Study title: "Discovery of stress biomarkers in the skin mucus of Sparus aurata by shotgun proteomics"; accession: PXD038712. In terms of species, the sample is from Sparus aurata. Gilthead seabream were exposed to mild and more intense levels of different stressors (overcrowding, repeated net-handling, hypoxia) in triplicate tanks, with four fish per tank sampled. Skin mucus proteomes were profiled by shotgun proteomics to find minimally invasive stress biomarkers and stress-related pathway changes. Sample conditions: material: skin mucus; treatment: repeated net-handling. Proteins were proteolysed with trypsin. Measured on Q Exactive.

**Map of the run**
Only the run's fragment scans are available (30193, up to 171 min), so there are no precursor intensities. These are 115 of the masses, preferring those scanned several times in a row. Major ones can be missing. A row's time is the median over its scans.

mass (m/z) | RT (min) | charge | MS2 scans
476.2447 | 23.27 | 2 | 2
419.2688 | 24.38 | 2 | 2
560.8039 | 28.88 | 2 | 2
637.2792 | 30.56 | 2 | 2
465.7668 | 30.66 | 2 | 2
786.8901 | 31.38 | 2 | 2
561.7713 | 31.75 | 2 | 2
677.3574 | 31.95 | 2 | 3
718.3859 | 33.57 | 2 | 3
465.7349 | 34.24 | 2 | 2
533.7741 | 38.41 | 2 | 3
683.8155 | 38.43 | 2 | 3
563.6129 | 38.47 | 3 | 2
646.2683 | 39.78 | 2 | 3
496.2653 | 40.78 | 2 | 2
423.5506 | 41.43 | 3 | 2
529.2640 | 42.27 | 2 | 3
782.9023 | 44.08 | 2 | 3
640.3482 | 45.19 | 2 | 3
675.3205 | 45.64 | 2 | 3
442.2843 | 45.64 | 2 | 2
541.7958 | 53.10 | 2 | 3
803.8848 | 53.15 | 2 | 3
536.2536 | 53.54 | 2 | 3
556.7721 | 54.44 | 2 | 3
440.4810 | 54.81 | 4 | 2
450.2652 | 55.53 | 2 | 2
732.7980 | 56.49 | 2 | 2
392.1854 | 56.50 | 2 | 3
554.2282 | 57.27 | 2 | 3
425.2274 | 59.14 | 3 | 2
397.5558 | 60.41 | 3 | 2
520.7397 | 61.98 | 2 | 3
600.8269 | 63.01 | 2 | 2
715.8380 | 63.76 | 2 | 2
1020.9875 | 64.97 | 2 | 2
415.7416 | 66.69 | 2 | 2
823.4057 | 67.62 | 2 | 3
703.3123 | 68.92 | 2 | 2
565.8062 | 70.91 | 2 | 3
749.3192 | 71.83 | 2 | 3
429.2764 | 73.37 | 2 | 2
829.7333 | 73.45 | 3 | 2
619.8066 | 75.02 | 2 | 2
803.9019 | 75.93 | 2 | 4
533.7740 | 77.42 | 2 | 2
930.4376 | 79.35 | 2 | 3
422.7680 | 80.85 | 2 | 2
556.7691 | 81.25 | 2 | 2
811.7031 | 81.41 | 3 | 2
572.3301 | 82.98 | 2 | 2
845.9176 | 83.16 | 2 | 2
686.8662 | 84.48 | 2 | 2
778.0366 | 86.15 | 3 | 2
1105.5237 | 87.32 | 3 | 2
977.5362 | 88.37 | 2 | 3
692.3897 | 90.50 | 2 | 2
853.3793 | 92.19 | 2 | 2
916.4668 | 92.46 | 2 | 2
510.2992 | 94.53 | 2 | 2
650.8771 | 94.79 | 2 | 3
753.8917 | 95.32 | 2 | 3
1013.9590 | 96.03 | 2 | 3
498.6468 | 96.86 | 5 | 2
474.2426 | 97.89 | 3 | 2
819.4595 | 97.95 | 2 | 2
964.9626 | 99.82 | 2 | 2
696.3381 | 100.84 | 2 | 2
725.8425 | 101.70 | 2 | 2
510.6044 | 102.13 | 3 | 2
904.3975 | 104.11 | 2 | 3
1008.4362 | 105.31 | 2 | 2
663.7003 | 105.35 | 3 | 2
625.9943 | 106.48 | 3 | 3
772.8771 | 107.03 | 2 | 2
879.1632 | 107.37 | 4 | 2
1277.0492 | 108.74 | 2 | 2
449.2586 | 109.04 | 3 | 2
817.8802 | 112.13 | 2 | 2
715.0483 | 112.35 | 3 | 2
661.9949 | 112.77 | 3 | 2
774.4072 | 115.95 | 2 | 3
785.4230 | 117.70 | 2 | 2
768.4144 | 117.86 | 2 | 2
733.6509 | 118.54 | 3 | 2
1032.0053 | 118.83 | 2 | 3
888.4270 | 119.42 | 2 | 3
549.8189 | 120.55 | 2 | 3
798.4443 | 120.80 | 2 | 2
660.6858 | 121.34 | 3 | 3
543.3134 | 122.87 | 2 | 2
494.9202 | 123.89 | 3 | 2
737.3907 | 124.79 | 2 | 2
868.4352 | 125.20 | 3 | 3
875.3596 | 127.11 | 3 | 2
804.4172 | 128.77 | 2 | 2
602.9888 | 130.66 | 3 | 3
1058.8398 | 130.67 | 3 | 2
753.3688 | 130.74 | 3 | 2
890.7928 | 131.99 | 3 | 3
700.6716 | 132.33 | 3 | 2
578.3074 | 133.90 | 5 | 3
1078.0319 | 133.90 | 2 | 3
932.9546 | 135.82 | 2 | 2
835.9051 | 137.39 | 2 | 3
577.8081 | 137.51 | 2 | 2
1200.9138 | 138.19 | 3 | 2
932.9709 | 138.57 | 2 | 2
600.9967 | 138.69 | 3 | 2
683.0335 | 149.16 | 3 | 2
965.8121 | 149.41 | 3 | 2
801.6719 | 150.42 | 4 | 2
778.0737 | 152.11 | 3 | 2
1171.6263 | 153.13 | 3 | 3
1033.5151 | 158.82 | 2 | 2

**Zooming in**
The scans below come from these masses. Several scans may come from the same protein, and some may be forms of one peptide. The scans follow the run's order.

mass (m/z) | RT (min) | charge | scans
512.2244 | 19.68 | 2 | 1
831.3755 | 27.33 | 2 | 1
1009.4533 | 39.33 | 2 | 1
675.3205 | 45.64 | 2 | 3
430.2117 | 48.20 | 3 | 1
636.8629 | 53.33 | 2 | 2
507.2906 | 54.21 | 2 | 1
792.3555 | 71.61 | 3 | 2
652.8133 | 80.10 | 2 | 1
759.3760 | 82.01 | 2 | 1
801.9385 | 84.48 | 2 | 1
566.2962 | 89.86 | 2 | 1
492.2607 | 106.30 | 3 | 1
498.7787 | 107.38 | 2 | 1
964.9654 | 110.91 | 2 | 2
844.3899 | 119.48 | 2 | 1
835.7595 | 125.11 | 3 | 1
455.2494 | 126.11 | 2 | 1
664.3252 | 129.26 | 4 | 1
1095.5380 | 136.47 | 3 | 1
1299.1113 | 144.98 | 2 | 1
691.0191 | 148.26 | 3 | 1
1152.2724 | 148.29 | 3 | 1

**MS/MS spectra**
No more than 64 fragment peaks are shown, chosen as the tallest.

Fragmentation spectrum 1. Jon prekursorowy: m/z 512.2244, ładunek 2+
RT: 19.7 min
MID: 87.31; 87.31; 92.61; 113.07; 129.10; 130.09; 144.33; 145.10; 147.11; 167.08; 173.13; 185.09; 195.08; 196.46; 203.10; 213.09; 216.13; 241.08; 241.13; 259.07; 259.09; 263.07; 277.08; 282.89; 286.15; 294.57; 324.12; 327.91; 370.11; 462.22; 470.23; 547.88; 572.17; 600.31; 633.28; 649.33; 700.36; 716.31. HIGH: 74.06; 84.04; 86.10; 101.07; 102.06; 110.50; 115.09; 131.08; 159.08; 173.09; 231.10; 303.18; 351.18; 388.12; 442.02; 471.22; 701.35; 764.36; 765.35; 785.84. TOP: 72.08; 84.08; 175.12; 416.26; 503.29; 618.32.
Ions assigned: 175.12 [y1 +R], 303.18 [y2 +Q], 416.26 [y3 +L], 503.29 [y4 +S], 618.32 [y5 +D], 765.35 [y6 +M[+15.9949]], 259.09 [b2 +EE], 286.15 [y2-NH3], 600.31 [y5-H2O], 701.35 [y6-CH4SO], 241.08 [b2-H2O], 388.12 [b3-H2O], 102.06 [a1], 231.10 [a2], 84.04 [E-H2O immonium], 86.10 [L/I immonium], 101.07 [Q immonium]
Putative peptide: EEM[+15.9949]DSLQR
Assignment confidence: 99%
Could also be: n/a
Source protein: Golgin A3 (GOLGA3, A0A671TGZ9)

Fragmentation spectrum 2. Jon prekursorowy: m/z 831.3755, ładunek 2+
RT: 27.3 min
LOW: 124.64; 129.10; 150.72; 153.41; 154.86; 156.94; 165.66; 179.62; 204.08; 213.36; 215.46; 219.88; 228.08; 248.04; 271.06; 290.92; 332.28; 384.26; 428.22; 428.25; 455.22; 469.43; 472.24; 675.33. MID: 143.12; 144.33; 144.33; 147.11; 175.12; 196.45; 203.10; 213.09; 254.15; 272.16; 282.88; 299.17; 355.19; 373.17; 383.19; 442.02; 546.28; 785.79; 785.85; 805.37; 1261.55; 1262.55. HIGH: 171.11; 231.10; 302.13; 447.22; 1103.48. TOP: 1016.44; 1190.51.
Ions assigned: 147.11 [y1 +K], 447.22 [y4 +GNE], 546.28 [y5 +V], 675.33 [y6 +E], 1016.44 [y9 +PDE], 1103.48 [y10 +S], 1190.51 [y11 +S], 1261.55 [y12 +A], 171.11 [b2 +AV], 272.16 [b3 +T], 472.24 [b5 +EA], 129.10 [y1-H2O], 373.17 [y3-NH3], 254.15 [b3-H2O], 383.19 [b4-H2O], 143.12 [a2], 203.10 [int TE-CO], 213.09 [int PD], 231.10 [int TE], 302.13 [int TEA], 1262.55 [y12 iso1]
Putative peptide: AVTEASSPDEEVGNEK
Assignment confidence: 99%
Could also be: n/a
Source protein: DNA ligase (LIG1, A0A671URF9)

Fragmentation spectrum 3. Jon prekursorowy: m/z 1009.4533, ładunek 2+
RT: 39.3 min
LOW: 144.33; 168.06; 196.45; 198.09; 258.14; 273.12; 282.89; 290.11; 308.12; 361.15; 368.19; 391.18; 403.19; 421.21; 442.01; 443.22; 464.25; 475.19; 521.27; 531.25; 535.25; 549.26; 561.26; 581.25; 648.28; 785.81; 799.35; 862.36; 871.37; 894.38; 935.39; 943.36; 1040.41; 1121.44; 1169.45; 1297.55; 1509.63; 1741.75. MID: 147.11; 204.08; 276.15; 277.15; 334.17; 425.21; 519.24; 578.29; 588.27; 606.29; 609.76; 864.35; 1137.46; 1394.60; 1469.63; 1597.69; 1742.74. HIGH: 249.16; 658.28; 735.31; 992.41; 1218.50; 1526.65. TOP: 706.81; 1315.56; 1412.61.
Ions assigned: 147.11 [y1 +K], 276.15 [y2 +E], 391.18 [y3 +D], 519.24 [y4 +Q], 648.28 [y5 +E], 735.31 [y6 +S], 864.35 [y7 +E], 935.39 [y8 +A], 992.41 [y9 +G], 1121.44 [y10 +E], 1218.50 [y11 +P], 609.76 [y11^2+], 1315.56 [y12 +P], 658.28 [y12^2+], 1412.61 [y13 +P], 706.81 [y13^2+], 1469.63 [y14 +G], 1526.65 [y15 +G], 1597.69 [y16 +A], 799.35 [y16^2+], 1741.75 [y18 +GS], 871.37 [y18^2+], 277.15 [b2 +LY], 334.17 [b3 +G], 421.21 [b4 +S], 549.26 [b6 +AG], 606.29 [b7 +G], 1742.74 [b18], 258.14 [y2-H2O], 1297.55 [y12-H2O], 1394.60 [y13-H2O], 1509.63 [y15-NH3], 862.36 [y18-H2O^2+], 403.19 [b4-H2O], 531.25 [b6-H2O], 588.27 [b7-H2O], 249.16 [a2], 521.27 [a6], 578.29 [a7], 273.12 [int GSAG], 290.11 [int YGS-H2O], 308.12 [int YGS], 581.25 [int PPEGAE]
Putative peptide: LYGSAGGPPPEGAESEQDEK
Assignment confidence: 99%
Could also be: n/a
Source protein: Endoplasmic reticulum chaperone BIP (HSPA5, A0A671V0X6)

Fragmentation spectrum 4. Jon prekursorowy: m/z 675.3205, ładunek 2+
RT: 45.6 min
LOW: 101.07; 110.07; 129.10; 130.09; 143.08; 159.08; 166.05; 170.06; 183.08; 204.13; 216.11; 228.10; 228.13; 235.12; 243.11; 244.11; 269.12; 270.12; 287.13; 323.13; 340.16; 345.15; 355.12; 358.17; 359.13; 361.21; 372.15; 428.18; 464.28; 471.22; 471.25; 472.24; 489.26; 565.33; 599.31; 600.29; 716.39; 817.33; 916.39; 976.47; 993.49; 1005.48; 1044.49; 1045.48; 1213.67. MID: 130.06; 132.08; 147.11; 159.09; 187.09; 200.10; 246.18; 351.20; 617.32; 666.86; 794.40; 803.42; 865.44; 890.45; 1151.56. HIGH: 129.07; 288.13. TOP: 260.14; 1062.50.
Ions assigned: 147.11 [y1 +K], 246.18 [y2 +V], 361.21 [y3 +D], 489.26 [y4 +Q], 617.32 [y5 +Q], 716.39 [y6 +V], 803.42 [y7 +S], 890.45 [y8 +S], 1005.48 [y9 +D], 1062.50 [y10 +G], 288.13 [b2 +TW], 345.15 [b3 +G], 129.10 [y1-H2O], 130.09 [y1-NH3], 471.25 [y4-H2O], 472.24 [y4-NH3], 599.31 [y5-H2O], 600.29 [y5-NH3], 1044.49 [y10-H2O], 1045.48 [y10-NH3], 270.12 [b2-H2O], 260.14 [a2], 216.11 [int WG-CO], 228.13 [int VQ], 244.11 [int WG], 359.13 [int WGD], 372.15 [int QQD], 471.22 [int VQQD], 101.07 [Q immonium], 159.09 [W immonium]
Putative peptide: TWGDSSVQQDVK
Assignment confidence: 99%
Could also be: n/a
Source protein: Endoplasmic reticulum chaperone BIP (HSPA5, A0A671V0X6)
Further peaks fit a co-eluting peptide: AQSAQAGGDTIFGK, 2+, precursor 675.84. Ions: 200.10 [b2], 204.13 [y2], 287.13 [b3], 351.20 [y3], 358.17 [b4], 464.28 [y4], 565.33 [y5], 794.40 [y8], 865.44 [y9], 993.49 [y10], 1151.56 [y12]

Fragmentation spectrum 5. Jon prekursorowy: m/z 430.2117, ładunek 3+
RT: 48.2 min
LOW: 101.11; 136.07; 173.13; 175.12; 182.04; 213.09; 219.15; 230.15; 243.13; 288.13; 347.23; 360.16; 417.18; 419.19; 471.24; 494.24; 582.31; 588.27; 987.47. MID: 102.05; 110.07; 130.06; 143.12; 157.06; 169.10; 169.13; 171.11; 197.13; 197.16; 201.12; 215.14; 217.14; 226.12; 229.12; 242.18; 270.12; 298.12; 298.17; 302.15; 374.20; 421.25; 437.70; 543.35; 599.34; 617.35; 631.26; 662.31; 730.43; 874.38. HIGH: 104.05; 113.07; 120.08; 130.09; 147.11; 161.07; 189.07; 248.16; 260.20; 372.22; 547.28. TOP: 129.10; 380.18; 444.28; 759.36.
Ions assigned: 147.11 [y1 +K], 547.28 [y4 +ERD], 662.31 [y5 +D], 759.36 [y6 +P], 380.18 [y6^2+], 874.38 [y7 +D], 437.70 [y7^2+], 987.47 [y8 +L], 494.24 [y8^2+], 588.27 [y10^2+ +GM], 171.11 [b2 +LG], 302.15 [b3 +M], 129.10 [y1-H2O], 130.09 [y1-NH3], 143.12 [a2], 360.16 [int MLD], 417.18 [int GMLD], 101.11 [K immonium], 102.05 [E immonium], 104.05 [M immonium]
Putative peptide: LGMLDPDERDK
Assignment confidence: 99%
Could also be: n/a
Source protein: Peroxiredoxin-6 (prdx6, A0A671V7L5)

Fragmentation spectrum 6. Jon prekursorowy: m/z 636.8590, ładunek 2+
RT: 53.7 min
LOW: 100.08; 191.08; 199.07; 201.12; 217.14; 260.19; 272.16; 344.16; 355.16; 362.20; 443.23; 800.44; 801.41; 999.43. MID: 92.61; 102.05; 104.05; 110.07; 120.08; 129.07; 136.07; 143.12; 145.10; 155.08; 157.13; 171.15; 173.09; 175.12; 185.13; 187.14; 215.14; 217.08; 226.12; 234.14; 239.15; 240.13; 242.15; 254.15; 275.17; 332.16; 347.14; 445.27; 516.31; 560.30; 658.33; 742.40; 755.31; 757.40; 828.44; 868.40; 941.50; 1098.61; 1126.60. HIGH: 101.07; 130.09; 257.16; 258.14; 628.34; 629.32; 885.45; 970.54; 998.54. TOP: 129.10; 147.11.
Ions assigned: 147.11 [y1 +K], 275.17 [y2 +Q], 445.27 [y4 +GL], 516.31 [y5 +A], 658.33 [b5], 757.40 [b6 +V], 828.44 [b7 +A], 885.45 [b8 +G], 443.23 [b8^2+], 998.54 [b9 +L], 1126.60 [b10 +Q], 129.10 [y1-H2O], 130.09 [y1-NH3], 257.16 [y2-H2O], 258.14 [y2-NH3], 800.44 [a7], 970.54 [a9], 1098.61 [a10], 628.34 [p-NH3^2+], 242.15 [int AGL], 101.07 [Q immonium], 102.05 [E immonium], 104.05 [M immonium]
Putative peptide: MREQLVAGLQK
Assignment confidence: 99%
Could also be: n/a
Source protein: Aspartate aminotransferase (GOT2, A0A671UCE4)

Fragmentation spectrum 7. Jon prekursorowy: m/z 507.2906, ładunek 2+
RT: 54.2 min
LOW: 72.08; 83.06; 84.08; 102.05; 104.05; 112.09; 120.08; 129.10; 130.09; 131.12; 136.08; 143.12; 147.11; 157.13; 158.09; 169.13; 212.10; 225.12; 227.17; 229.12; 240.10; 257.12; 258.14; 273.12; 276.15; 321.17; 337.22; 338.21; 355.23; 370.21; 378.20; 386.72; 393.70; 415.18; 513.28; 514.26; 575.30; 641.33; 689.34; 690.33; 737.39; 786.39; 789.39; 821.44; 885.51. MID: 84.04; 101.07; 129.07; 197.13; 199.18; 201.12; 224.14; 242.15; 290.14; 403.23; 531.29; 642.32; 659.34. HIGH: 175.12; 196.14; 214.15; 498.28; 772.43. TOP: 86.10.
Ions assigned: 175.12 [y1 +R], 290.14 [y2 +D], 403.23 [y3 +L], 531.29 [y4 +Q], 659.34 [y5 +Q], 772.43 [y6 +L], 386.72 [y6^2+], 885.51 [y7 +I], 242.15 [b2 +QI], 355.23 [b3 +L], 158.09 [y1-NH3], 273.12 [y2-NH3], 513.28 [y4-H2O], 514.26 [y4-NH3], 641.33 [y5-H2O], 642.32 [y5-NH3], 321.17 [y5-H2O^2+], 378.20 [y6-NH3^2+], 224.14 [b2-H2O], 225.12 [b2-NH3], 337.22 [b3-H2O], 338.21 [b3-NH3], 821.44 [b7-H2O], 101.07 [a1], 214.15 [a2], 498.28 [p-H2O^2+], 199.18 [int IL-CO], 201.12 [int LD-CO], 227.17 [int IL], 229.12 [int LD], 257.12 [int QQ], 370.21 [int LQQ], 84.04 [Q-NH3 immonium], 86.10 [L/I immonium], 112.09 [R-NH3 immonium]
Putative peptide: QILQQLDR
Assignment confidence: 99%
Could also be: n/a
Source protein: Plastin-3 (PLS3, A0A671X3K8)

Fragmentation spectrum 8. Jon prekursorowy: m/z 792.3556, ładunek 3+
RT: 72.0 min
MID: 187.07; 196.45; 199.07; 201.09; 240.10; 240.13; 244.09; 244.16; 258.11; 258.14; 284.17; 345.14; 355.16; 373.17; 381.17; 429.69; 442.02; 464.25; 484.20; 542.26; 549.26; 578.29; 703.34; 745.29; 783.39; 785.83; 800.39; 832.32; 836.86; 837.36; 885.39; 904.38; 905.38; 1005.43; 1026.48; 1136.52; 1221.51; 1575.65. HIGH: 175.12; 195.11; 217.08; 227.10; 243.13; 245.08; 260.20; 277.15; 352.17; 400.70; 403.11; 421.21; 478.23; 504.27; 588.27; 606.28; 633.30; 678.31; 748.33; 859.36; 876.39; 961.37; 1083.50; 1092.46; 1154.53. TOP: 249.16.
Against scan 3, this peptide measures about 357.15 Da heavier. Recurring here: that scan's b2, b4, b6 and b7. Moved by the same mass: that scan's y1 to 504.27 (y4 here), y2 to 633.30 (y5 here), y3 to 748.33 (y6 here), y4 to 876.39 (y7 here), y5 to 1005.43 (y8 here).
Ions assigned: 504.27 [y4], 633.30 [y5 +E], 748.33 [y6 +D], 876.39 [y7 +Q], 1005.43 [y8 +E], 1092.46 [y9 +S], 1221.51 [y10 +E], 1575.65 [y14], 836.86 [y15^2+ +P], 885.39 [y16^2+ +P], 277.15 [b2 +LY], 421.21 [b4 +GS], 549.26 [b6 +AG], 606.28 [b7 +G], 703.34 [b8 +P], 800.39 [b9 +P], 1026.48 [b11 +PE], 1083.50 [b12 +G], 1154.53 [b13 +A], 243.13 [y2-H2O], 859.36 [y7-NH3], 429.69 [y7-H2O^2+], 905.38 [y17-NH3^2+], 588.27 [b7-H2O], 1136.52 [b13-H2O], 249.16 [a2], 578.29 [a7], 187.07 [int EG], 195.11 [int PP], 199.07 [int ES-H2O], 201.09 [int AE], 217.08 [int ES], 227.10 [int PE], 240.10 [int EQ-H2O], 240.13 [int EK-H2O], 244.09 [int QD], 245.08 [int DE], 258.11 [int EQ], 258.14 [int EK], 345.14 [int SEQ], 355.16 [int PEGA], 373.17 [int DEK], 381.17 [int PPEG], 478.23 [int PPPEG], 484.20 [int PEGAE], 837.36 [y15^2+ iso1]
Putative peptide: LYGSAGGPPPEGAESEQDEKDEL
Assignment confidence: 99%
Could also be: n/a
Source protein: Endoplasmic reticulum chaperone BIP (HSPA5, A0A671V0X6)

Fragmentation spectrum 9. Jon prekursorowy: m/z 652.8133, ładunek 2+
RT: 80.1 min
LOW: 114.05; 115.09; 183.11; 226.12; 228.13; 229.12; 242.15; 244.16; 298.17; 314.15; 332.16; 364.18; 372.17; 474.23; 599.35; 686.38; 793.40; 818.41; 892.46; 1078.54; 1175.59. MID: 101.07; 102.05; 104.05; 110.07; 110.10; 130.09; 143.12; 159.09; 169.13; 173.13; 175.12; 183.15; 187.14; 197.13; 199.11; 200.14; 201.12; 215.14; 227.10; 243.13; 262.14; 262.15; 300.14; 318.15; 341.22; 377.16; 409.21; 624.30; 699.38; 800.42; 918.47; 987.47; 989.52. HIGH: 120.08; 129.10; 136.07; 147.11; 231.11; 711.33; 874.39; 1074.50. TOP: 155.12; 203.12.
Against scan 5, the neutral mass is about 16.00 Da heavier. The peaks in common include scan 5's y1, y7 and y8. Moved by the same mass: that scan's b3 to 318.15.
Ions assigned: 147.11 [y1 +K], 262.14 [y2 +D], 874.39 [y7], 987.47 [y8 +L], 318.15 [b3 +LGM[+15.9949]], 129.10 [y1-H2O], 130.09 [y1-NH3], 300.14 [b3-H2O], 143.12 [a2], 102.05 [E immonium], 104.05 [M immonium]
Putative peptide: LGM[+15.9949]LDPDERDK
Assignment confidence: 90%
Could also be: n/a
Source protein: Peroxiredoxin-6 (prdx6, A0A671V7L5)

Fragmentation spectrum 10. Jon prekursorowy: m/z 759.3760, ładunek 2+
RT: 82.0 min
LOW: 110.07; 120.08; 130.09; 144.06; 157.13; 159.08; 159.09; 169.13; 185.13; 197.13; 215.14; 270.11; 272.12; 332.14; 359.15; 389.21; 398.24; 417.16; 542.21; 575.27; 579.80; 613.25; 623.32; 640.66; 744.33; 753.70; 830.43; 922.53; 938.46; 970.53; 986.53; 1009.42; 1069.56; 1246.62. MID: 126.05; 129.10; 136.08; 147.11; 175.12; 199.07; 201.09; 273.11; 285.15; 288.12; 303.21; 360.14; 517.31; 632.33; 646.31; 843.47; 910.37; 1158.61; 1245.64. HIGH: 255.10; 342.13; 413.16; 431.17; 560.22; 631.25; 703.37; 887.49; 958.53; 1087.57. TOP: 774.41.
Ions assigned: 147.11 [y1 +K], 303.21 [y2 +R], 517.31 [y4 +VD], 632.33 [y5 +D], 703.37 [y6 +A], 774.41 [y7 +A], 887.49 [y8 +I], 958.53 [y9 +A], 1087.57 [y10 +E], 1158.61 [y11 +A], 579.80 [y11^2+], 1245.64 [y12 +S], 623.32 [y12^2+], 144.06 [b1 +[+42.0106]-T], 273.11 [b2 +E], 360.14 [b3 +S], 431.17 [b4 +A], 560.22 [b5 +E], 631.25 [b6 +A], 744.33 [b7 +I], 129.10 [y1-H2O], 130.09 [y1-NH3], 1069.56 [y10-H2O], 255.10 [b2-H2O], 342.13 [b3-H2O], 413.16 [b4-H2O], 542.21 [b5-H2O], 613.25 [b6-H2O], 332.14 [a3], 157.13 [int AI-CO], 159.08 [int SA], 185.13 [int AI], 201.09 [int AE], 270.11 [int ESA-H2O], 272.12 [int AEA], 288.12 [int ESA], 359.15 [int SAEA], 417.16 [int ESAE]
Putative peptide: [+42.0106]-TESAEAIAADVDRK
Assignment confidence: 99%
Could also be: n/a
Source protein: DELTA-sagatoxin-Srs1a-like (apnl, A0A671XUX8)

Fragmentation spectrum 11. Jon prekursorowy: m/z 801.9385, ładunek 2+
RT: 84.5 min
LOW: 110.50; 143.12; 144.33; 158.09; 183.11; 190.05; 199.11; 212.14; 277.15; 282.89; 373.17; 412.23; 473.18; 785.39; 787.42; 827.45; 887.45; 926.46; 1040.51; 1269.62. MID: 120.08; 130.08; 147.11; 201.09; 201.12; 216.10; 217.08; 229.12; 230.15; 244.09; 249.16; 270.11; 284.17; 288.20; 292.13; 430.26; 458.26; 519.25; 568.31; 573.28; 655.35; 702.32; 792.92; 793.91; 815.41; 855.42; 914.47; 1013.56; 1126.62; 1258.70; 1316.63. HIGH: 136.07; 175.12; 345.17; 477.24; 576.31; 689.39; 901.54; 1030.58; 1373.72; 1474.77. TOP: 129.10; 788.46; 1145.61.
Ions assigned: 175.12 [y1 +R], 477.24 [y5], 576.31 [y6 +V], 689.39 [y7 +L], 788.46 [y8 +V], 901.54 [y9 +I], 1030.58 [y10 +E], 1145.61 [y11 +D], 1258.70 [y12 +I], 1373.72 [y13 +D], 1474.77 [y14 +T], 230.15 [b2 +KT], 345.17 [b3 +D], 458.26 [b4 +I], 573.28 [b5 +D], 702.32 [b6 +E], 815.41 [b7 +I], 914.47 [b8 +V], 1126.62 [b10 +LV], 158.09 [y1-NH3], 1013.56 [y10-NH3], 212.14 [b2-H2O], 655.35 [b13-H2O^2+], 430.26 [a4], 787.42 [a7], 792.92 [p-H2O^2+], 201.12 [int DI-CO], 217.08 [int TD], 229.12 [int DI], 473.18 [int DIDE]
Putative peptide: KTDIDEIVLVGGSTR
Assignment confidence: 99%
Could also be: n/a
Source protein: Endoplasmic reticulum chaperone BIP (HSPA5, A0A671V0X6)

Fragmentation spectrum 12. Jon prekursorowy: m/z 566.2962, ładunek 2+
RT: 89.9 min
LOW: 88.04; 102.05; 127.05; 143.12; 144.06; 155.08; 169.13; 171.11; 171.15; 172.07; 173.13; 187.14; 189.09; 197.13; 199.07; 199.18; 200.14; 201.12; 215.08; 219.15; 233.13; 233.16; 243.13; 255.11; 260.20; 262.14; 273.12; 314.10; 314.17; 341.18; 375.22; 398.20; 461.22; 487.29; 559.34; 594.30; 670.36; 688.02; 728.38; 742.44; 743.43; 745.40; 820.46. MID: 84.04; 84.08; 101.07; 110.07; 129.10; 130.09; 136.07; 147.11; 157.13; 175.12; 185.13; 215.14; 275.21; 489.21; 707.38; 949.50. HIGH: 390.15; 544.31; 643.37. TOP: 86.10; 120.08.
Ions assigned: 147.11 [y1 +K], 275.21 [y2 +K], 487.29 [y4 +PD], 544.31 [y5 +G], 643.37 [y6 +V], 742.44 [y7 +V], 390.15 [b3 +C[+39.9949]VF], 489.21 [b4 +V], 129.10 [y1-H2O], 130.09 [y1-NH3], 215.08 [a2], 461.22 [a4], 341.18 [int PDK], 398.20 [int GPDK], 84.08 [K-NH3 immonium], 88.04 [D immonium], 120.08 [F immonium]
Putative peptide: C[+39.9949]VFVVGPDKK
Assignment confidence: 70%
Could also be: another sequence or form (confidence 30%)
Source protein: Peroxiredoxin-6 (prdx6, A0A671V7L5), if the peptide is right

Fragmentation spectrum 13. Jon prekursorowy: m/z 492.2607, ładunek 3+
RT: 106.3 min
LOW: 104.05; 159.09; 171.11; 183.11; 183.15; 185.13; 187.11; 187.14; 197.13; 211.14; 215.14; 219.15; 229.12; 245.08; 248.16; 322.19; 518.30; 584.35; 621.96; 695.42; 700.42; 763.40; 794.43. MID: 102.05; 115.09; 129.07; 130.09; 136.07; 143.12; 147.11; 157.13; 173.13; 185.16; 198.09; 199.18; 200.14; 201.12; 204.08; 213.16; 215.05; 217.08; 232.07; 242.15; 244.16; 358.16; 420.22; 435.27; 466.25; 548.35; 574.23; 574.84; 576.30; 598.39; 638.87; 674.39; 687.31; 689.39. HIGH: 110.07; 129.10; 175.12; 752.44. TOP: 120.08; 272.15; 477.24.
Against scan 11, this peptide measures about 128.10 Da lighter. Shared peaks include scan 11's y1, y5, y6 and y7. Moved by the same mass: that scan's b6 to 574.23 (b5 here), b7 to 687.31 (b6 here).
Ions assigned: 175.12 [y1 +R], 420.22 [y4 +GST], 477.24 [y5 +G], 576.30 [y6 +V], 689.39 [y7 +L], 217.08 [b2 +TD], 574.23 [b5 +IDE], 687.31 [b6 +I], 102.05 [E immonium]
Putative peptide: TDIDEIVLVGGSTR
Assignment confidence: 99%
Could also be: n/a
Source protein: Endoplasmic reticulum chaperone BIP (HSPA5, A0A671V0X6)

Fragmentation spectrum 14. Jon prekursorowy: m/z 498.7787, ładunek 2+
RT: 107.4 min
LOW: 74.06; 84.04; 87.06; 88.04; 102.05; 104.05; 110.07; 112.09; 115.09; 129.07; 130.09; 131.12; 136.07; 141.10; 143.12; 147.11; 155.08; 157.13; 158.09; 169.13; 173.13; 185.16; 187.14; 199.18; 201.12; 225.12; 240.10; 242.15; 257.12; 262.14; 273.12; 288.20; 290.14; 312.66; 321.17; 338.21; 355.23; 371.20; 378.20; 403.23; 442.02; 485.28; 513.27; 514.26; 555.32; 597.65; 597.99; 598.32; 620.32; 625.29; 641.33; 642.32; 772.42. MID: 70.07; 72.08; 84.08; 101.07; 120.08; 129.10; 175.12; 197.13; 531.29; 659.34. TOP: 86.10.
Compared with scan 7, this peptide measures about 17.02 Da lighter. Shared peaks include that scan's y1, y2, y3, y4, y5 and y6. Moved by the same mass: that scan's b2 to 225.12, b3 to 338.21.
Ions assigned: 175.12 [y1 +R], 290.14 [y2 +D], 403.23 [y3 +L], 531.29 [y4 +Q], 659.34 [y5 +Q], 772.42 [y6 +L], 225.12 [b2 +[-17.0265]-QI], 338.21 [b3 +L], 158.09 [y1-NH3], 273.12 [y2-NH3], 513.27 [y4-H2O], 514.26 [y4-NH3], 641.33 [y5-H2O], 642.32 [y5-NH3], 321.17 [y5-H2O^2+], 378.20 [y6-NH3^2+], 84.04 [a1], 197.13 [a2], 242.15 [int LQ], 257.12 [int QQ], 355.23 [int ILQ], 86.10 [L/I immonium], 88.04 [D immonium], 101.07 [Q immonium], 112.09 [R-NH3 immonium]
Putative peptide: [-17.0265]-QILQQLDR
Assignment confidence: 99%
Could also be: n/a
Source protein: Plastin-3 (PLS3, A0A671X3K8)

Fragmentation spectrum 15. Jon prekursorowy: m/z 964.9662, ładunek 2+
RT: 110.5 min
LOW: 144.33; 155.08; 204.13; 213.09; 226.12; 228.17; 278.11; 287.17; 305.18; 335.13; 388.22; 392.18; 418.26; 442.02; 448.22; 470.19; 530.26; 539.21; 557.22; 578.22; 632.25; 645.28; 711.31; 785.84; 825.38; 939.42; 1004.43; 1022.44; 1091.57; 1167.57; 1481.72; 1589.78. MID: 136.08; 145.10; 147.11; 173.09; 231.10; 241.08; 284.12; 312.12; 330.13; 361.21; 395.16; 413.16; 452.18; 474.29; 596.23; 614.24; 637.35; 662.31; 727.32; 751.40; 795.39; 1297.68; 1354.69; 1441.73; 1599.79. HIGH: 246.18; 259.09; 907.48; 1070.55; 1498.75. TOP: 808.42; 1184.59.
Ions assigned: 147.11 [y1 +K], 246.18 [y2 +V], 361.21 [y3 +D], 474.29 [y4 +L], 637.35 [y5 +Y], 751.40 [y6 +N], 808.42 [y7 +G], 907.48 [y8 +V], 1070.55 [y9 +Y], 1184.59 [y10 +N], 1297.68 [y11 +I], 1354.69 [y12 +G], 1441.73 [y13 +S], 1498.75 [y14 +G], 1599.79 [y15 +T], 259.09 [b2 +EE], 330.13 [b3 +A], 632.25 [b7], 1022.44 [b10 +INY], 228.17 [y2-H2O], 1167.57 [y10-NH3], 1481.72 [y14-NH3], 241.08 [b2-H2O], 312.12 [b3-H2O], 413.16 [b4-H2O], 470.19 [b5-H2O], 557.22 [b6-H2O], 614.24 [b7-H2O], 727.32 [b8-H2O], 1004.43 [b10-H2O], 231.10 [a2], 145.10 [int AT-CO], 155.08 [int AT-H2O], 173.09 [int AT], 278.11 [int NY], 335.13 [int GNY], 392.18 [int YLD], 448.22 [int GINY], 136.08 [Y immonium]
Putative peptide: EEATGSGINYVGNYLDVK
Assignment confidence: 99%
Could also be: n/a
Source protein: DELTA-sagatoxin-Srs1a-like (apnl, A0A671XUX8)

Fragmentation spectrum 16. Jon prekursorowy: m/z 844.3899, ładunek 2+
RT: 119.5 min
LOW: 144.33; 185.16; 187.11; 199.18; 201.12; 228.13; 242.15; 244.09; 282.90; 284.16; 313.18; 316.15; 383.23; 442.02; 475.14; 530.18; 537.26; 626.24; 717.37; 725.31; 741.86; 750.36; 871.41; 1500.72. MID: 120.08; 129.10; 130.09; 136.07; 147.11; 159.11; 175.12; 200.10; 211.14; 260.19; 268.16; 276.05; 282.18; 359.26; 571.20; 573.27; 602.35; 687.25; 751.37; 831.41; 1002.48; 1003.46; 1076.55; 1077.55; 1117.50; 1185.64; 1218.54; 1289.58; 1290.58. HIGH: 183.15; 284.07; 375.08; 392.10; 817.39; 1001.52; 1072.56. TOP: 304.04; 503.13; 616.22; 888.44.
Ions assigned: 147.11 [y1 +K], 260.19 [y2 +L], 359.26 [y3 +V], 602.35 [y5 +NE], 717.37 [y6 +D], 831.41 [y7 +N], 888.44 [y8 +G], 1001.52 [y9 +L], 1072.56 [y10 +A], 1185.64 [y11 +L], 392.10 [b3 +C[+57.0215]C[+57.0215]A], 503.13 [b4 +Q[-17.0265]], 616.22 [b5 +L], 687.25 [b6 +A], 129.10 [y1-H2O], 130.09 [y1-NH3], 871.41 [y8-NH3], 475.14 [a4], 242.15 [int ALG], 244.09 [int NE]
Putative peptide: C[+57.0215]C[+57.0215]AQ[-17.0265]LALGNDNEVLK
Assignment confidence: 75%
Could also be: another sequence or form (confidence 25%)
Source protein: Aspartate aminotransferase (GOT2, A0A671UCE4), if the peptide is right

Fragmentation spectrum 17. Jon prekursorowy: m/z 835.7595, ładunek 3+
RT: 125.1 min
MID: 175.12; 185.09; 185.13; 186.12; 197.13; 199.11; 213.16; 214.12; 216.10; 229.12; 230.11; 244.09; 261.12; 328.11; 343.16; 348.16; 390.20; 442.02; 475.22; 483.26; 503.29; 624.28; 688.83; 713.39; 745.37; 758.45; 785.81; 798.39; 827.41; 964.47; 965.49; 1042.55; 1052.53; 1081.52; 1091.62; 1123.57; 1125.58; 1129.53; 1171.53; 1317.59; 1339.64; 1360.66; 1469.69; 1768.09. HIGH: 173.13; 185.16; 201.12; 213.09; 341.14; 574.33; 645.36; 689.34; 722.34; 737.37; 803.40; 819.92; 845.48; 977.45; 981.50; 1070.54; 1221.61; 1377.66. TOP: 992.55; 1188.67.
Ions assigned: 175.12 [y1 +R], 503.29 [y4 +QVT], 574.33 [y5 +A], 645.36 [y6 +A], 758.45 [y7 +L], 845.48 [y8 +S], 992.55 [y9 +F], 1091.62 [y10 +V], 1188.67 [y11 +P], 977.45 [b9], 1317.59 [b12 +PDQ], 1171.53 [b11-H2O], 328.11 [int DPD], 341.14 [int PDQ]
Putative peptide: VFKEDATADPDQPVFSLAAQVTR
Assignment confidence: 90%
Could also be: n/a
Source protein: Probable cytosolic iron-sulfur protein assembly protein CIAO1 (CIAO1, A0A671XZ00)
Further peaks fit a co-eluting peptide: GSDC[+57.0215]GIVNVNIPTSGAEIGGAFGGEK, 3+, precursor 836.06. Ions: 390.20 [y4], 722.34 [y8], 964.47 [y10], 1129.53 [b11], 1377.66 [y15]

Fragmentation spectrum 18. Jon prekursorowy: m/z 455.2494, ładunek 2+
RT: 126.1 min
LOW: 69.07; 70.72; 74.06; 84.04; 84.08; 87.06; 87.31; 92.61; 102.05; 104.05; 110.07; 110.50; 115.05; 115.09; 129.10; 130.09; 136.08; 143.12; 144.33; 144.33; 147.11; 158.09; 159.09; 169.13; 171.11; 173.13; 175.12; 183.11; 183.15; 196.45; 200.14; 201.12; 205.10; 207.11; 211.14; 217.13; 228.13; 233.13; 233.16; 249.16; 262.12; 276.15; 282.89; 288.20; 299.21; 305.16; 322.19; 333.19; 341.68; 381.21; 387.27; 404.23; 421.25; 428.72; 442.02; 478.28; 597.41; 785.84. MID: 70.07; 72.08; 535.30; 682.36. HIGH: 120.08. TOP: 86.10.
Ions assigned: 175.12 [y1 +R], 322.19 [y2 +F], 421.25 [y3 +V], 478.28 [y4 +G], 535.30 [y5 +G], 682.36 [y6 +F], 341.68 [y6^2+], 115.05 [b2 +GG], 228.13 [b3 +I], 158.09 [y1-NH3], 305.16 [y2-NH3], 404.23 [y3-NH3], 87.06 [a2], 200.14 [a3], 143.12 [int GI-CO], 171.11 [int GI], 205.10 [int FG], 262.12 [int FGG], 72.08 [V immonium], 86.10 [L/I immonium], 120.08 [F immonium]
Putative peptide: GGIFGGVFR
Assignment confidence: 99%
Could also be: n/a
Source protein: Uncharacterized LOC115573344 (apol1, A0A671WG68)

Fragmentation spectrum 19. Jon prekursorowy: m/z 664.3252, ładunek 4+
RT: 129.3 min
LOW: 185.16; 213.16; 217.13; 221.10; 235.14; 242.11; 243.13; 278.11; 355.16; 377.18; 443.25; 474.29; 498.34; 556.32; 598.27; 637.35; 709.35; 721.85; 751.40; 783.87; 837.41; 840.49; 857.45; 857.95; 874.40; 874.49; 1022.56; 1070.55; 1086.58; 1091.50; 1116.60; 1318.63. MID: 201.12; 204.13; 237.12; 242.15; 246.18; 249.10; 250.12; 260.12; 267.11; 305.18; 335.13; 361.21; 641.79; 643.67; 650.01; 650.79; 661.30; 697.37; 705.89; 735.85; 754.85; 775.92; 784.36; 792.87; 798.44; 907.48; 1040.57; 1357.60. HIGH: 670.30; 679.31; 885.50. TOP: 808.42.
Against scan 15, this peptide measures about 725.35 Da heavier. Recurring here: that scan's y2, y3, y4, y5, y6, y7, y8 and y9. Shifted by that mass: that scan's b7 to 1357.60 (b13 here).
Ions assigned: 246.18 [y2 +VK], 361.21 [y3 +D], 474.29 [y4 +L], 637.35 [y5 +Y], 751.40 [y6 +N], 808.42 [y7 +G], 907.48 [y8 +V], 1070.55 [y9 +Y], 267.11 [b2 +EH], 650.79 [b12^2+], 1357.60 [b13 +G], 679.31 [b13^2+], 735.85 [b14^2+ +I], 792.87 [b15^2+ +N], 874.40 [b16^2+ +Y], 249.10 [b2-H2O], 598.27 [b11-H2O^2+], 641.79 [b12-H2O^2+], 670.30 [b13-H2O^2+], 783.87 [b15-H2O^2+], 784.36 [b15-NH3^2+], 250.12 [int NY-CO], 278.11 [int NY], 335.13 [int GNY], 377.18 [int NYV]
Putative peptide: EHGFVREEATGSGINYVGNYLDVK
Assignment confidence: 99%
Could also be: n/a
Source protein: DELTA-sagatoxin-Srs1a-like (apnl, A0A671XUX8)

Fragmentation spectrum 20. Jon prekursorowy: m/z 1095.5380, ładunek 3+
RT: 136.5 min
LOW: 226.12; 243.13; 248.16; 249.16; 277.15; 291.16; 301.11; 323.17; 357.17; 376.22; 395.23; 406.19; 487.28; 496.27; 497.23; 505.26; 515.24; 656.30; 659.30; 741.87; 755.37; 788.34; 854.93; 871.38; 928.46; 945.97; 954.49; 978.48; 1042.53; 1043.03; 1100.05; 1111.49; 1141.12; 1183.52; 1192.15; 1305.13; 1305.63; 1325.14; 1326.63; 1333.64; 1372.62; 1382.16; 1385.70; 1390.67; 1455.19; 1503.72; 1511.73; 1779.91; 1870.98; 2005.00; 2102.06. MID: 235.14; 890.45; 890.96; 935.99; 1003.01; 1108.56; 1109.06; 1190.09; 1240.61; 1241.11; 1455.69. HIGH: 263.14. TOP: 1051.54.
Ions assigned: 248.16 [y2 +TK], 395.23 [y3 +F], 496.27 [y4 +T], 656.30 [y5 +C[+57.0215]], 755.37 [y6 +V], 1326.63 [y11], 741.87 [y12^2+ +R], 1779.91 [y15 +PTV], 890.45 [y15^2+], 954.49 [y16^2+ +Q], 2005.00 [y17 +P], 1003.01 [y17^2+], 2102.06 [y18 +P], 1051.54 [y18^2+], 1108.56 [y19^2+ +N], 1190.09 [y20^2+ +Y], 1240.61 [y21^2+ +T], 1305.13 [y22^2+ +E], 1333.64 [y23^2+ +G], 1390.67 [y24^2+ +N], 1455.19 [y25^2+ +E], 1511.73 [y26^2+ +L], 263.14 [b2 +VY], 376.22 [b3 +L], 505.26 [b4 +E], 1183.52 [b10], 945.97 [y16-NH3^2+], 1042.53 [y18-H2O^2+], 1043.03 [y18-NH3^2+], 1100.05 [y19-NH3^2+], 1325.14 [y23-NH3^2+], 1382.16 [y24-NH3^2+], 659.30 [b6-NH3], 788.34 [b7-NH3], 235.14 [a2], 226.12 [int PQ], 243.13 [int LE], 249.16 [int YL-CO], 277.15 [int YL], 301.11 [int ENG], 323.17 [int PPQ], 357.17 [int LEN], 406.19 [int YLE], 890.96 [y15^2+ iso1], 1109.06 [y19^2+ iso1], 1241.11 [y21^2+ iso1], 1305.63 [y22^2+ iso1], 1455.69 [y25^2+ iso1]
Putative peptide: VYLENGETYNPPQPTVRPLMTEVC[+57.0215]TFTK
Assignment confidence: 99%
Could also be: n/a
Source protein: DELTA-sagatoxin-Srs1a-like (apnl, A0A671XUX8)

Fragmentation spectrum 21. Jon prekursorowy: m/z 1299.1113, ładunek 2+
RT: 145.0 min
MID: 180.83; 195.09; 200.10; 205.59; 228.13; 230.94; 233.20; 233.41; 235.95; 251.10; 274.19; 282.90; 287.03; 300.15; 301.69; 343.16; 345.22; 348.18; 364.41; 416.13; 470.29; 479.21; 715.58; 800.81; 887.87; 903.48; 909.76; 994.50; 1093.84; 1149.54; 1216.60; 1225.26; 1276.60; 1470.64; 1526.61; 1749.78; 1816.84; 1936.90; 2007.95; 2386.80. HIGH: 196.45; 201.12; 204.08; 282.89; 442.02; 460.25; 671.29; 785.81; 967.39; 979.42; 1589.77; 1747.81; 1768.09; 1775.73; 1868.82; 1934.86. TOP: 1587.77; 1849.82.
Ions assigned: 274.19 [y2 +VR], 345.22 [y3 +A], 460.25 [y4 +D], 1587.77 [y16], 1747.81 [y17 +C[+57.0215]], 201.12 [b2 +TV], 479.21 [b4 +YD]
Putative peptide: TVYDIAWC[+57.0215]PLTGALATAC[+57.0215]GDDAVR as its M+1 isotope
Assignment confidence: 90%
Could also be: n/a
Source protein: Probable cytosolic iron-sulfur protein assembly protein CIAO1 (CIAO1, A0A671XZ00)

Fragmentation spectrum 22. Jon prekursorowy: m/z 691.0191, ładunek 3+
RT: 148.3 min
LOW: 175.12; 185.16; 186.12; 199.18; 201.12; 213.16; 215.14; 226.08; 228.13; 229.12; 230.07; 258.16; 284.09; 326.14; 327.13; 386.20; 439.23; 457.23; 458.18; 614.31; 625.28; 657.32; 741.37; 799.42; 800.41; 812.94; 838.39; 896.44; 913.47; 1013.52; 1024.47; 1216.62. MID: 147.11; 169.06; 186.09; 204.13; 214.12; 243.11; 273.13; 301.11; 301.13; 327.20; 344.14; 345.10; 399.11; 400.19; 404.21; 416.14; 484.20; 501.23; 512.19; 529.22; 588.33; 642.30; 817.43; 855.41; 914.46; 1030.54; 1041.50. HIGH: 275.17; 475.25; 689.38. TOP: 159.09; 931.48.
Ions assigned: 147.11 [y1 +K], 204.13 [y2 +G], 275.17 [y3 +A], 404.21 [y4 +E], 475.25 [y5 +A], 588.33 [y6 +L], 689.38 [y7 +T], 817.43 [y8 +Q], 931.48 [y9 +N], 1030.54 [y10 +V], 1216.62 [y11 +W], 186.09 [b2 +AN], 301.11 [b3 +D], 416.14 [b4 +D], 529.22 [b5 +I], 642.30 [b6 +I], 741.37 [b7 +V], 855.41 [b8 +N], 1041.50 [b9 +W], 186.12 [y2-H2O], 386.20 [y4-H2O], 799.42 [y8-H2O], 800.41 [y8-NH3], 913.47 [y9-H2O], 914.46 [y9-NH3], 1013.52 [y10-NH3], 657.32 [y12-NH3^2+], 169.06 [b2-NH3], 284.09 [b3-NH3], 399.11 [b4-NH3], 512.19 [b5-NH3], 625.28 [b6-NH3], 838.39 [b8-NH3], 1024.47 [b9-NH3], 501.23 [a5], 614.31 [a6], 185.16 [int IV-CO], 201.12 [int DI-CO], 213.16 [int IV], 214.12 [int VN], 215.14 [int TL], 229.12 [int DI], 230.07 [int ND], 243.11 [int NQ], 273.13 [int NW-CO], 301.13 [int NW], 327.20 [int IVN], 344.14 [int DDI], 345.10 [int NDD], 400.19 [int VNW], 457.23 [int DDII], 458.18 [int NDDI], 159.09 [W immonium]
Putative peptide: ANDDIIVNWVNQTLAEAGK
Assignment confidence: 99%
Could also be: n/a
Source protein: Plastin-3 (PLS3, A0A671X3K8)

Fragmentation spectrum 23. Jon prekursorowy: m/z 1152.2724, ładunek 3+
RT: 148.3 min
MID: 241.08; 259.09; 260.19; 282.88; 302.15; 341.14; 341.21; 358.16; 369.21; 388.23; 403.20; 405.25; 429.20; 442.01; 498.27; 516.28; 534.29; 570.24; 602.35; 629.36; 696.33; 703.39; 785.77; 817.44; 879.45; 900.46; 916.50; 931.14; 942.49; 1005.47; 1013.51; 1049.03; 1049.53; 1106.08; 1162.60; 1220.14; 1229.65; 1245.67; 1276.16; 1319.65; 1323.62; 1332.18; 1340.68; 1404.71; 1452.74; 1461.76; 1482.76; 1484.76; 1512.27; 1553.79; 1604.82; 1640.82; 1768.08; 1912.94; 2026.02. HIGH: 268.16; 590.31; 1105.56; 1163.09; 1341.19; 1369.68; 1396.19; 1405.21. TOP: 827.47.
Ions assigned: 260.19 [y2 +LK], 590.31 [y6], 703.39 [y7 +I], 817.44 [y8 +N], 916.50 [y9 +V], 1369.68 [y13], 1482.76 [y14 +I], 1553.79 [y15 +A], 1640.82 [y16 +S], 1912.94 [y19 +NSA], 2026.02 [y20 +L], 1013.51 [y20^2+], 1049.03 [y21^2+ +A], 1162.60 [y23^2+ +NL], 1276.16 [y25^2+ +NL], 1340.68 [y26^2+ +E], 1404.71 [y27^2+ +Q], 534.29 [b5], 1461.76 [b28^2+], 1332.18 [y26-NH3^2+], 1396.19 [y27-NH3^2+], 268.16 [b3-H2O], 516.28 [b5-H2O], 629.36 [b6-H2O], 1452.74 [b28-H2O^2+], 341.21 [int LNL], 1049.53 [y21^2+ iso1], 1163.09 [y23^2+ iso1], 1341.19 [y26^2+ iso1], 1405.21 [y27^2+ iso1]
Putative peptide: LTAFTIQENLNLALNSASAIGC[+57.0215]HVVNIGASDLK
Assignment confidence: 99%
Could also be: n/a
Source protein: Plastin-3 (PLS3, A0A671X3K8)

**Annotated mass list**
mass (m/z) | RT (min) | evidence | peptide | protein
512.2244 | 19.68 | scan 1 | EEM[+15.9949]DSLQR | GOLGA3
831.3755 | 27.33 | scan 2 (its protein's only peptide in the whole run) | AVTEASSPDEEVGNEK | LIG1 (rests on one peptide)
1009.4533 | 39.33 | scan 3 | LYGSAGGPPPEGAESEQDEK | HSPA5
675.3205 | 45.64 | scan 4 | TWGDSSVQQDVK | HSPA5
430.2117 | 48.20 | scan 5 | LGMLDPDERDK | prdx6
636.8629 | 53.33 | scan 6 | MREQLVAGLQK | GOT2
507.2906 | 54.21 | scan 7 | QILQQLDR | PLS3
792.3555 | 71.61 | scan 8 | LYGSAGGPPPEGAESEQDEKDEL | HSPA5
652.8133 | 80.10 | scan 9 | LGM[+15.9949]LDPDERDK | prdx6
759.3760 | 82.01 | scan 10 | [+42.0106]-TESAEAIAADVDRK | apnl
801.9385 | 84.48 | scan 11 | KTDIDEIVLVGGSTR | HSPA5
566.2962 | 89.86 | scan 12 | C[+39.9949]VFVVGPDKK (uncertain) | prdx6, if the peptide is right
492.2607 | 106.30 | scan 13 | TDIDEIVLVGGSTR | HSPA5
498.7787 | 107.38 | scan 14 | [-17.0265]-QILQQLDR | PLS3
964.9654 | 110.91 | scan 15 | EEATGSGINYVGNYLDVK | apnl
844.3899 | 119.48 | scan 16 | C[+57.0215]C[+57.0215]AQ[-17.0265]LALGNDNEVLK (uncertain) | GOT2, if the peptide is right
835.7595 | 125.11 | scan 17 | VFKEDATADPDQPVFSLAAQVTR | CIAO1
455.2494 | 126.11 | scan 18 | GGIFGGVFR | apol1
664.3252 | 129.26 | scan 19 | EHGFVREEATGSGINYVGNYLDVK | apnl
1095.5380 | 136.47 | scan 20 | VYLENGETYNPPQPTVRPLMTEVC[+57.0215]TFTK | apnl
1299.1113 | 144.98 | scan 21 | TVYDIAWC[+57.0215]PLTGALATAC[+57.0215]GDDAVR as its M+1 isotope | CIAO1
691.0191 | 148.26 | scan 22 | ANDDIIVNWVNQTLAEAGK | PLS3
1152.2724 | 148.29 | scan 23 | LTAFTIQENLNLALNSASAIGC[+57.0215]HVVNIGASDLK | PLS3

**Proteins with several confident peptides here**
- Scans 3, 4, 8, 11 and 13: 5 peptides of Endoplasmic reticulum chaperone BIP (HSPA5, A0A671V0X6). These scans cover residues 108-119, 359-373 and 640-662 of its 662 residues.
- Scans 7, 14, 22 and 23: 3 peptides of Plastin-3 (PLS3, A0A671X3K8). These scans cover residues 55-62, 184-216 and 515-533 of its 627 residues.
- Scans 10, 15, 19 and 20: 4 peptides of DELTA-sagatoxin-Srs1a-like (apnl, A0A671XUX8). These scans cover residues 2-15, 36-63 and 135-158 of its 186 residues.
- Scans 17 and 21: 2 peptides of Probable cytosolic iron-sulfur protein assembly protein CIAO1 (CIAO1, A0A671XZ00). These scans cover residues 248-294 of its 331 residues.